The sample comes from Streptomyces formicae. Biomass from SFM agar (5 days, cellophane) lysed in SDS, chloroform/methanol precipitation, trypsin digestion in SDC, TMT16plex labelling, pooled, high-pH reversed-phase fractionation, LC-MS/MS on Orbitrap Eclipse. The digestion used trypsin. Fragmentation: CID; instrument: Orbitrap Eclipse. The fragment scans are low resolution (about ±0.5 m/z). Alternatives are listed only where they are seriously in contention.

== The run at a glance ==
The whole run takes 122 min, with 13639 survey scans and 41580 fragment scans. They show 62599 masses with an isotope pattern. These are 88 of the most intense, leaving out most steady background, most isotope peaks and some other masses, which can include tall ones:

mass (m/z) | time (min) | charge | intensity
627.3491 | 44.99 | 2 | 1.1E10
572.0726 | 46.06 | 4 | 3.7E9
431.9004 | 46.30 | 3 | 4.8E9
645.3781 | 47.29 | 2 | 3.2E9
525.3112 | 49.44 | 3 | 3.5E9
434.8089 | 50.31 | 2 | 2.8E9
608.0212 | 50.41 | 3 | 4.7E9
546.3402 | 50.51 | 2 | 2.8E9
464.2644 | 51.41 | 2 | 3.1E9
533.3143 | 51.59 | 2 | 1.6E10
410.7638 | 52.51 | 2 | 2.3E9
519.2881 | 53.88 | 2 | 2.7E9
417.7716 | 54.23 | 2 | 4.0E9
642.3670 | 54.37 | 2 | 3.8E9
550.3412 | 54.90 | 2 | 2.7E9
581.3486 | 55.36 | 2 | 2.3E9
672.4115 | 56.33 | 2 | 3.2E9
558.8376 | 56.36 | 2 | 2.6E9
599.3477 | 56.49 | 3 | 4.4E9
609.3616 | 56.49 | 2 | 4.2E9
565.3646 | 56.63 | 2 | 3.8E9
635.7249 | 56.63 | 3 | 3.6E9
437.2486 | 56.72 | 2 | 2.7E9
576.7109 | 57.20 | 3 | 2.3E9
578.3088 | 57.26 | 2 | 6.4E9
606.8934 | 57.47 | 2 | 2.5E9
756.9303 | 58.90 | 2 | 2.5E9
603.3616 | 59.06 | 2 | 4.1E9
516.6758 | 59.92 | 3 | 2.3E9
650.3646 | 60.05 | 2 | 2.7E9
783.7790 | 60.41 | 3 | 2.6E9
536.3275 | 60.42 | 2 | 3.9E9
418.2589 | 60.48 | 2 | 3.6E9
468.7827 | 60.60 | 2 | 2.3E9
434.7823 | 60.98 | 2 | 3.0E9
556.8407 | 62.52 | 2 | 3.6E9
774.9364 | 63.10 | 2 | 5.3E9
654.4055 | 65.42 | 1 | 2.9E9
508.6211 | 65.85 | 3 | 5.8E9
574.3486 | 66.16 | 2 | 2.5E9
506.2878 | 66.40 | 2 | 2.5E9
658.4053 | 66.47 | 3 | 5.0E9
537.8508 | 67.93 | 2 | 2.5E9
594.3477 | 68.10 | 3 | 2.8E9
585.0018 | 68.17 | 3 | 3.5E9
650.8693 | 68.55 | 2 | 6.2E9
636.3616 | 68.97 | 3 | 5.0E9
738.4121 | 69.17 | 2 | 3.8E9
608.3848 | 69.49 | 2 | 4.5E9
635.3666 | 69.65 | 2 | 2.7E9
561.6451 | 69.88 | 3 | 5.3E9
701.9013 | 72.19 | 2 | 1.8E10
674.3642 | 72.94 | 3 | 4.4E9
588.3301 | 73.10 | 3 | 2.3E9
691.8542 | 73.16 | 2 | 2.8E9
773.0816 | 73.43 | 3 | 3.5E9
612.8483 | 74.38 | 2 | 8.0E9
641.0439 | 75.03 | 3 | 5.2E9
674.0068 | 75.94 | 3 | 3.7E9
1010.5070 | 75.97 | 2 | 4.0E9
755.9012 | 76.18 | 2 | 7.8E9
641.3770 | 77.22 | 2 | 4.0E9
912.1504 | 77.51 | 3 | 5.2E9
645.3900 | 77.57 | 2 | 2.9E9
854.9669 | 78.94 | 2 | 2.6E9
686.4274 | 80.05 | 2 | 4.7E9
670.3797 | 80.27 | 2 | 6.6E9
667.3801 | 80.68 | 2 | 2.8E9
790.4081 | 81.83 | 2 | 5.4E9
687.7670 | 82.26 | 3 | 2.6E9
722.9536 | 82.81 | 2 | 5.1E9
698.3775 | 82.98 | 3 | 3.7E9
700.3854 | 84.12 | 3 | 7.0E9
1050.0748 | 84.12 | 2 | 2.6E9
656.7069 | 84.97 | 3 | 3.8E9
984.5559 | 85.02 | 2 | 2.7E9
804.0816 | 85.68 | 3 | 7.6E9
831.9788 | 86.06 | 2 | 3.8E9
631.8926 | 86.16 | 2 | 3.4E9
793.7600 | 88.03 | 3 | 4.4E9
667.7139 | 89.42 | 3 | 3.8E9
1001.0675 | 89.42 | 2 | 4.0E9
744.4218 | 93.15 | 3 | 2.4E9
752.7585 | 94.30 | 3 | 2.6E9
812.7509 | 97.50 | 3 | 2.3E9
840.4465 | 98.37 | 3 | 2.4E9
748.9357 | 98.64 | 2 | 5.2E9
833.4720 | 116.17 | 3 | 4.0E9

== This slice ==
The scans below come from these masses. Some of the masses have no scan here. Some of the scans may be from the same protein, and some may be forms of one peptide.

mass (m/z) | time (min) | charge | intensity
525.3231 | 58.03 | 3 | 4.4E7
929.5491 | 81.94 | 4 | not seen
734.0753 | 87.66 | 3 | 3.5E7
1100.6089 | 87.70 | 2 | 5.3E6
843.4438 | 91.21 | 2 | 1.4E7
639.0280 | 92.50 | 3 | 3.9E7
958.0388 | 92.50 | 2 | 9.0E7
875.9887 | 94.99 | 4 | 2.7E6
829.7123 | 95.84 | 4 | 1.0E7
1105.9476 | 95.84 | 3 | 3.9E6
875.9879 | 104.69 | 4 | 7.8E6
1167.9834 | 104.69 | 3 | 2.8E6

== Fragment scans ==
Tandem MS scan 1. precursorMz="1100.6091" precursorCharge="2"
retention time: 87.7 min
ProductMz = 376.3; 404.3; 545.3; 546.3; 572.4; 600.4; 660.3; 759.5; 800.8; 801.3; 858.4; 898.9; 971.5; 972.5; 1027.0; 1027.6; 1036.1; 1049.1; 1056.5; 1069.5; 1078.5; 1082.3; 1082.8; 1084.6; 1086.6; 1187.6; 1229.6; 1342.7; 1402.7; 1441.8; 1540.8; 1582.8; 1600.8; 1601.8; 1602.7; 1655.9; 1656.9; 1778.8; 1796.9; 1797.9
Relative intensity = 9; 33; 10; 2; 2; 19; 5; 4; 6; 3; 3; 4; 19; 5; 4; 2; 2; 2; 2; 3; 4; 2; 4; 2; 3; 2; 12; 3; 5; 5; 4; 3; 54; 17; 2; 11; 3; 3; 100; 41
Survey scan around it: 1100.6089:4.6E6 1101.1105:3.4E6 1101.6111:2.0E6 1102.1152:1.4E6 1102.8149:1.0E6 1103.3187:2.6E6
Matched peaks: 376.3 a1 | 404.3 b1 | 545.3 y4 | 546.3 y4+i | 572.4 a3 | 600.4 b3 | 660.3 y5 | 759.5 y6 | 800.8 y15^2 | 858.4 y7 | 898.9 y17^2 | 971.5 y8 | 972.5 y8+i | 1027.0 b17^2 | 1069.5 y9-NH3 | 1187.6 y10 | 1229.6 b10 | 1342.7 b11 | 1402.7 y13 | 1441.8 b12 | 1540.8 b13 | 1582.8 y15-H2O | 1600.8 y15 | 1601.8 y15+i | 1655.9 b14 | 1656.9 b14+i | 1778.8 y17-H2O | 1796.9 y17 | 1797.9 y17+i
ID: [TMTpro]-VPVPTGSATDLVVDLQRE (very strong)
Source protein: NAD-dependent glyceraldehyde-3-phosphate dehydrogenase (KY5_1871c, A0A291Q5A1)

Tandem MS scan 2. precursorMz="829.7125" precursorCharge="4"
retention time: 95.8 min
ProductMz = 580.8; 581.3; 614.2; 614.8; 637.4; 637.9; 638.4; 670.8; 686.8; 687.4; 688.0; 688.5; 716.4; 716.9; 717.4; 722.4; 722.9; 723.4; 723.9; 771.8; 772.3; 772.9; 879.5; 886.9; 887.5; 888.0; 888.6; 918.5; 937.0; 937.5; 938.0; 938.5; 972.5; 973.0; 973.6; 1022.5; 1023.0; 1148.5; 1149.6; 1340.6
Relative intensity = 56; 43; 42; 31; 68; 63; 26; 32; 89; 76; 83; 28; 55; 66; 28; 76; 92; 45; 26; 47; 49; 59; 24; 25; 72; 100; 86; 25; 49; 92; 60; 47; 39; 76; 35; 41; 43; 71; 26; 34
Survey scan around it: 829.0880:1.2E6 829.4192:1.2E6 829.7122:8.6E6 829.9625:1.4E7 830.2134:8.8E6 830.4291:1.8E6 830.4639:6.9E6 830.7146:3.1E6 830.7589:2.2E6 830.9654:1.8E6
Matched peaks: 886.9 b14^2 | 888.0 y14^2 | 918.5 b6 | 937.5 y15^2 | 973.0 y16^2 | 1022.5 y17^2
ID: [TMTpro]-LEQGADIEIVAVNDLGDTATTAHLLK[TMTpro] (strong)
Source protein: NAD-dependent glyceraldehyde-3-phosphate dehydrogenase (KY5_1871c, A0A291Q5A1)

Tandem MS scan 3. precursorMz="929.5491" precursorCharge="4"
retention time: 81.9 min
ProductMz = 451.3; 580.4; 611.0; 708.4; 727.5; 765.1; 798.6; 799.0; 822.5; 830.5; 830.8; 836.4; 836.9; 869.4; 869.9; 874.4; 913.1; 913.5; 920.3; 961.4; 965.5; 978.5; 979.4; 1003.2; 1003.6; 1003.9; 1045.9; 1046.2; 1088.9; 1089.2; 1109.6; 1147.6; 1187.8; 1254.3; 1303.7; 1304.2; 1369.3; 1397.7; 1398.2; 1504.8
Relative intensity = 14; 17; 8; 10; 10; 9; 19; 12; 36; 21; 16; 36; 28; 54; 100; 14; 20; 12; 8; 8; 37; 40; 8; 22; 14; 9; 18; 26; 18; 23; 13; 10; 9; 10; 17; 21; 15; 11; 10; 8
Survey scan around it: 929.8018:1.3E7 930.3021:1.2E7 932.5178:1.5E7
Matched peaks: 451.3 y1 | 580.4 y2 | 611.0 b6^2 | 708.4 y3 | 727.5 b12^3 | 799.0 b14^3 | 822.5 y4 | 836.9 b15^3 | 869.9 b16^3 | 913.5 b17^3 | 965.5 b19^3 | 978.5 y6 | 979.4 y6+i | 1003.6 b20^3 | 1046.2 b21^3 | 1089.2 b22^3 | 1109.6 y7 | 1147.6 b13^2 | 1254.3 b15^2 | 1304.2 b16^2 | 1369.3 b17^2 | 1397.7 b18^2 | 1504.8 b20^2
ID: [TMTpro]-K[TMTpro]VLISAPAK[TMTpro]DEDITIVMGVNQEK[TMTpro] (very strong)
Source protein: NAD-dependent glyceraldehyde-3-phosphate dehydrogenase (KY5_1871c, A0A291Q5A1)

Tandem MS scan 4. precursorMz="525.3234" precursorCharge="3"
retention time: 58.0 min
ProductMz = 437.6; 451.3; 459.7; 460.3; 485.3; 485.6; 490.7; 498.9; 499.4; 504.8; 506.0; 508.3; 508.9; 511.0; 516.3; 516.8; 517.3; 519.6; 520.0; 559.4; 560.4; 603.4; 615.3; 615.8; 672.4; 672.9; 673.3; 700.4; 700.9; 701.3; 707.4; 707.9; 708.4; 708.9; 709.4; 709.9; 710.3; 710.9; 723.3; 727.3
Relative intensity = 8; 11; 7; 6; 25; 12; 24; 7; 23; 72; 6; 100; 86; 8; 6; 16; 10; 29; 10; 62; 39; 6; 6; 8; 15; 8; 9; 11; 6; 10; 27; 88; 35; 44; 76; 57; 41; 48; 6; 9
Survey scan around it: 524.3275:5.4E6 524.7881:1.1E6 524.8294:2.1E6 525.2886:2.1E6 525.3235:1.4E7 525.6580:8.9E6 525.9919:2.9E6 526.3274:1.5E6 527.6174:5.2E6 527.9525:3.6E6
Matched peaks: 508.3 b3^2 | 519.6 parent-H2O^3 | 559.4 y5 | 615.8 b5^2 | 672.4 b6^2 | 700.4 b7^2
ID: [TMTpro]-K[TMTpro]YDTILGR (strong)
Source protein: NAD-dependent glyceraldehyde-3-phosphate dehydrogenase (KY5_1871c, A0A291Q5A1)

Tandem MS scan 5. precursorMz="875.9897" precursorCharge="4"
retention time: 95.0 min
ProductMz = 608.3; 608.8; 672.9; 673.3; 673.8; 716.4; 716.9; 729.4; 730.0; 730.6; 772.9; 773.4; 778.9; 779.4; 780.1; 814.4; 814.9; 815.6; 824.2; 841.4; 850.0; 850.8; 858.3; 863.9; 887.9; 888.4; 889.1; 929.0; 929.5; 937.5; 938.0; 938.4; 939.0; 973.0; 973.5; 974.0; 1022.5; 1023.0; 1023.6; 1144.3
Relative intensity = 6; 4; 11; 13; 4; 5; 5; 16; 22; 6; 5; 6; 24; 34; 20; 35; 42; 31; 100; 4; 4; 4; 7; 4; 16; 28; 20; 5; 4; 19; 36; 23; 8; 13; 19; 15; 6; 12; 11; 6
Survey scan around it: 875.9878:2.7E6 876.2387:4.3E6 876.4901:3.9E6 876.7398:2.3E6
Matched peaks: 716.4 y11^2 | 772.9 y12^2 | 814.4 y4 | 863.9 b14^2 | 887.9 y14^2 | 938.0 y15^2 | 973.5 y16^2 | 1023.0 y17^2
ID: [TMTpro]-ALLEQGADIEIVAVN[Deamidated]DLGDTATTAHLLK[TMTpro] (weak)
Source protein: NAD-dependent glyceraldehyde-3-phosphate dehydrogenase (KY5_1871c, A0A291Q5A1), if the peptide is right

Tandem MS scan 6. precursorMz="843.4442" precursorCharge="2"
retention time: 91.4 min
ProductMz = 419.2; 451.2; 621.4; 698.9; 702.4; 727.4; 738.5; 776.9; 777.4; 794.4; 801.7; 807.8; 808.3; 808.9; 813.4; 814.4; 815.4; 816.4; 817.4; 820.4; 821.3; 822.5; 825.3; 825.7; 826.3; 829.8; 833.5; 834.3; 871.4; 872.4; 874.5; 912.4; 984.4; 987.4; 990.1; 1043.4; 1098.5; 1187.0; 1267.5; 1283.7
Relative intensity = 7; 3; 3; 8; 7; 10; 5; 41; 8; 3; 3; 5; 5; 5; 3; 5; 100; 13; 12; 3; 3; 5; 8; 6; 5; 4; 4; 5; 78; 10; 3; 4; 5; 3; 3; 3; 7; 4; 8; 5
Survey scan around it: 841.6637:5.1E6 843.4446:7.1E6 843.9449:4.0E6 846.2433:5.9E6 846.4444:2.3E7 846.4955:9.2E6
Matched peaks: 419.2 b1 | 702.4 b4 | 815.4 b5 | 816.4 b5+i | 871.4 y8 | 872.4 y8+i | 912.4 b6 | 984.4 y9 | 1098.5 b7 | 1267.5 y12 | 1283.7 b9
ID: [TMTpro]-NPADIPWGQLGVD (very strong)
Source protein: NAD-dependent glyceraldehyde-3-phosphate dehydrogenase (KY5_1871c, A0A291Q5A1)

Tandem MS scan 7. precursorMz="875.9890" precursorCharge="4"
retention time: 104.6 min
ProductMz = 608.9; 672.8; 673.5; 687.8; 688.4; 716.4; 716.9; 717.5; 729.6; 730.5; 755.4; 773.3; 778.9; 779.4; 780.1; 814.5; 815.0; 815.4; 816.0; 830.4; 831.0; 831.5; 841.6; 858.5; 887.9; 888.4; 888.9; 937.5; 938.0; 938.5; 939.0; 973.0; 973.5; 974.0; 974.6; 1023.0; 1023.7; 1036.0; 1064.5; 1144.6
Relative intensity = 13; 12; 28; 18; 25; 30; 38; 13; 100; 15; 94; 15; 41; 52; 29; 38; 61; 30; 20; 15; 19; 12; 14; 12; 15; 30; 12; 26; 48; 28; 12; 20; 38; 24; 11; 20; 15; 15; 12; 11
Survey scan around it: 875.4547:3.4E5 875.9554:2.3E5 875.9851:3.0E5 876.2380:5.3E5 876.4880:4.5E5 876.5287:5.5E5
Matched peaks: 716.4 y11^2 | 814.5 y4 | 841.6 b5-H2O | 888.4 y14^2 | 938.0 y15^2 | 973.5 y16^2 | 1023.0 y17^2
ID: [TMTpro]-ALLEQGADIEIVAVN[Deamidated]DLGDTATTAHLLK[TMTpro] (weak)
Source protein: NAD-dependent glyceraldehyde-3-phosphate dehydrogenase (KY5_1871c, A0A291Q5A1), if the peptide is right

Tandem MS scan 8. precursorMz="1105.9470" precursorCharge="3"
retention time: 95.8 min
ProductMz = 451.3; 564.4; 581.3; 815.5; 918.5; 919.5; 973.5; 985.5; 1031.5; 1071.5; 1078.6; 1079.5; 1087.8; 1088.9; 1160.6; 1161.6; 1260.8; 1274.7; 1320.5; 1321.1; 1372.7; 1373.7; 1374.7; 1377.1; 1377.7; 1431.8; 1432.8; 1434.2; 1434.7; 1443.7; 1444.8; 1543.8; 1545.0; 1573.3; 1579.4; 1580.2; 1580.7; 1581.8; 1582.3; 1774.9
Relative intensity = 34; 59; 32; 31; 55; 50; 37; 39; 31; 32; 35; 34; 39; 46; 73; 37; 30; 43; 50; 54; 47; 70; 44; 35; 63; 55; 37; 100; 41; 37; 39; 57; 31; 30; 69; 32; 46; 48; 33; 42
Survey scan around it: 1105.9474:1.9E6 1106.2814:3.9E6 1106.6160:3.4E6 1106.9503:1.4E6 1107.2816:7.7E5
Matched peaks: 451.3 y1 | 564.4 y2 | 918.5 b6 | 1031.5 b7 | 1078.6 y18^2 | 1087.8 y7 | 1160.6 b8 | 1161.6 b8+i | 1321.1 y23^2 | 1372.7 b10 | 1377.1 b24^2 | 1431.8 y11 | 1432.8 y11+i | 1443.7 b11 | 1444.8 b11+i
ID: [TMTpro]-LEQGADIEIVAVNDLGDTATTAHLLK[TMTpro] (very strong)
Source protein: NAD-dependent glyceraldehyde-3-phosphate dehydrogenase (KY5_1871c, A0A291Q5A1)

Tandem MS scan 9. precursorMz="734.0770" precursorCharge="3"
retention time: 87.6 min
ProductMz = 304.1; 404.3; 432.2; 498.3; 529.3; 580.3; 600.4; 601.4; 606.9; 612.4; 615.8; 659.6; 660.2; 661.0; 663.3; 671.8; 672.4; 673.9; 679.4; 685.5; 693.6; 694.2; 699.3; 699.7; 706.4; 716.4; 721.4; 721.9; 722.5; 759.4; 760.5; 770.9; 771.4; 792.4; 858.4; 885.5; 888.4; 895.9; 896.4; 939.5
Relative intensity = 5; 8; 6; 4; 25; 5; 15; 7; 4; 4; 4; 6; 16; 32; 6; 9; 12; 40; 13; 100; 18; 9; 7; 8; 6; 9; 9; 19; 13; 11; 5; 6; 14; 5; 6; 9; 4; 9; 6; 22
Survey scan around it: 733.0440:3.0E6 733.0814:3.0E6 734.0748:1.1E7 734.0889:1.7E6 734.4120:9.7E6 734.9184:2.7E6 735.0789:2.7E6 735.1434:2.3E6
The same neutral mass as scan 1, in a different charge state and at about the same time. Shared peaks include that scan's b1, b3, y5, y6 and y7.
Matched peaks: 304.1 y2 | 404.3 b1 | 432.2 y3 | 600.4 b3 | 601.4 b3+i | 660.2 y5 | 671.8 b11^2 | 679.4 b4-H2O | 721.9 b12^2 | 759.4 y6 | 760.5 y6+i | 771.4 b13^2 | 858.4 y7 | 885.5 b15^2
ID: [TMTpro]-VPVPTGSATDLVVDLQRE (strong)
Source protein: NAD-dependent glyceraldehyde-3-phosphate dehydrogenase (KY5_1871c, A0A291Q5A1)

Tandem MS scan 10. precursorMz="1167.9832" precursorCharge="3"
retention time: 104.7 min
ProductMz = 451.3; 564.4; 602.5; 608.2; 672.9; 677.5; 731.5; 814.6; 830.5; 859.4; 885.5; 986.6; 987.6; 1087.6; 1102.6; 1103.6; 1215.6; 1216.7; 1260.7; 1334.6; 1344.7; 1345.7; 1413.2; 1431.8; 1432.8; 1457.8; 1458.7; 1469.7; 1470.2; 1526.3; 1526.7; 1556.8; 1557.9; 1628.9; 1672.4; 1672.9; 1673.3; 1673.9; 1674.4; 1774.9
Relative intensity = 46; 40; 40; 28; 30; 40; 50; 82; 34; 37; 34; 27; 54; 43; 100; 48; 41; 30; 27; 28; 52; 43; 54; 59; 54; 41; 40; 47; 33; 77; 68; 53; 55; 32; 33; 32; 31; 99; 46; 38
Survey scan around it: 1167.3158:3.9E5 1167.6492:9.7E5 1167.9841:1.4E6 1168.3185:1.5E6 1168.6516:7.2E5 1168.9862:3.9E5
Matched peaks: 451.3 y1 | 564.4 y2 | 602.5 b3 | 608.2 b9^2 | 672.9 b10^2 | 677.5 y3 | 731.5 b4 | 814.6 y4 | 830.5 y13^2 | 859.4 b5 | 885.5 y5 | 986.6 y6 | 987.6 b7 | 1087.6 y7 | 1102.6 b8 | 1103.6 b8+i | 1215.6 b9 | 1216.7 b9+i | 1344.7 b10 | 1345.7 b10+i | 1413.2 b25^2 | 1431.8 y11 | 1432.8 y11+i | 1457.8 b11 | 1458.7 b11+i | 1469.7 b26^2 | 1526.3 b27^2 | 1556.8 b12 | 1557.9 b12+i | 1774.9 y14
ID: [TMTpro]-ALLEQGADIEIVAVN[Deamidated]DLGDTATTAHLLK[TMTpro] with an M+1 precursor (strong)
Source protein: NAD-dependent glyceraldehyde-3-phosphate dehydrogenase (KY5_1871c, A0A291Q5A1)

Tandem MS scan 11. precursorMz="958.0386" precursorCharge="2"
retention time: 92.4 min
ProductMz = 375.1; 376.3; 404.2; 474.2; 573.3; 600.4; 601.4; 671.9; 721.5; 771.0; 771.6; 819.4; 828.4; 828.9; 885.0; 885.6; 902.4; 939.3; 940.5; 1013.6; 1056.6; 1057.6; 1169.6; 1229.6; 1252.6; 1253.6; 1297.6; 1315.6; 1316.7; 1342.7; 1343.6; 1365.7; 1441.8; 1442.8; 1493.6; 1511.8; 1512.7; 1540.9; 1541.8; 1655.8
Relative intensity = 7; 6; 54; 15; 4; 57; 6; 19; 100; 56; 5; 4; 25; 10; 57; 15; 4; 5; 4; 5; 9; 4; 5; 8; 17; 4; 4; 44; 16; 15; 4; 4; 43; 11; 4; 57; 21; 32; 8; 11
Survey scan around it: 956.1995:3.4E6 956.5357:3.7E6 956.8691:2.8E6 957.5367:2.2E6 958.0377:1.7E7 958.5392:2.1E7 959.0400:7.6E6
Relative to scan 1, this peptide measures about 285.14 Da lighter. The peaks in common include scan 1's b1, b3, b10, b11, b12, b13 and b14. Moved by the same mass: that scan's y5 to 375.1 (y3 here), y6 to 474.2 (y4 here), y7 to 573.3 (y5 here), y10 to 902.4 (y8 here), y15 to 1315.6 (y13 here).
Matched peaks: 375.1 y3 | 404.2 b1 | 474.2 y4 | 573.3 y5 | 600.4 b3 | 601.4 b3+i | 902.4 y8 | 1013.6 b8 | 1229.6 b10 | 1297.6 y13-H2O | 1315.6 y13 | 1316.7 y13+i | 1342.7 b11 | 1343.6 b11+i | 1441.8 b12 | 1442.8 b12+i | 1493.6 y15-H2O | 1511.8 y15 | 1512.7 y15+i | 1540.9 b13 | 1541.8 b13+i | 1655.8 b14
ID: [TMTpro]-VPVPTGSATDLVVDLQ (very strong)
Source protein: NAD-dependent glyceraldehyde-3-phosphate dehydrogenase (KY5_1871c, A0A291Q5A1)

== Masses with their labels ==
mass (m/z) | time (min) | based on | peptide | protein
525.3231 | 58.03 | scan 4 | [TMTpro]-K[TMTpro]YDTILGR | NAD-dependent glyceraldehyde-3-phosphate dehydrogenase (A0A291Q5A1)
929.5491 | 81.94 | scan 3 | [TMTpro]-K[TMTpro]VLISAPAK[TMTpro]DEDITIVMGVNQEK[TMTpro] | NAD-dependent glyceraldehyde-3-phosphate dehydrogenase (A0A291Q5A1)
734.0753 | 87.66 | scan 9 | [TMTpro]-VPVPTGSATDLVVDLQRE | NAD-dependent glyceraldehyde-3-phosphate dehydrogenase (A0A291Q5A1)
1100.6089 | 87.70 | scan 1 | [TMTpro]-VPVPTGSATDLVVDLQRE | NAD-dependent glyceraldehyde-3-phosphate dehydrogenase (A0A291Q5A1)
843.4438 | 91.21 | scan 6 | [TMTpro]-NPADIPWGQLGVD | NAD-dependent glyceraldehyde-3-phosphate dehydrogenase (A0A291Q5A1)
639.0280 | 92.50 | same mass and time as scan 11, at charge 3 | [TMTpro]-VPVPTGSATDLVVDLQ | NAD-dependent glyceraldehyde-3-phosphate dehydrogenase (A0A291Q5A1)
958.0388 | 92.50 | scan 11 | [TMTpro]-VPVPTGSATDLVVDLQ | NAD-dependent glyceraldehyde-3-phosphate dehydrogenase (A0A291Q5A1)
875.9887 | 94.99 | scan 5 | [TMTpro]-ALLEQGADIEIVAVN[Deamidated]DLGDTATTAHLLK[TMTpro] (only a guess) | NAD-dependent glyceraldehyde-3-phosphate dehydrogenase (A0A291Q5A1), if the peptide is right
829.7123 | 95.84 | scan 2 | [TMTpro]-LEQGADIEIVAVNDLGDTATTAHLLK[TMTpro] | NAD-dependent glyceraldehyde-3-phosphate dehydrogenase (A0A291Q5A1)
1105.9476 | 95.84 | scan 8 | [TMTpro]-LEQGADIEIVAVNDLGDTATTAHLLK[TMTpro] | NAD-dependent glyceraldehyde-3-phosphate dehydrogenase (A0A291Q5A1)
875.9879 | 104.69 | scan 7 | [TMTpro]-ALLEQGADIEIVAVN[Deamidated]DLGDTATTAHLLK[TMTpro] (only a guess) | NAD-dependent glyceraldehyde-3-phosphate dehydrogenase (A0A291Q5A1), if the peptide is right
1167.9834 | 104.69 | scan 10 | [TMTpro]-ALLEQGADIEIVAVN[Deamidated]DLGDTATTAHLLK[TMTpro] with an M+1 precursor | NAD-dependent glyceraldehyde-3-phosphate dehydrogenase (A0A291Q5A1)

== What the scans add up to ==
- Scans 1, 2, 3, 4, 6, 8, 9, 10 and 11: 7 peptides of NAD-dependent glyceraldehyde-3-phosphate dehydrogenase (KY5_1871c, A0A291Q5A1). These scans cover residues 20-54, 80-92, 117-139 and 235-252 of its 336 residues. Scans 5 and 7 may belong here too.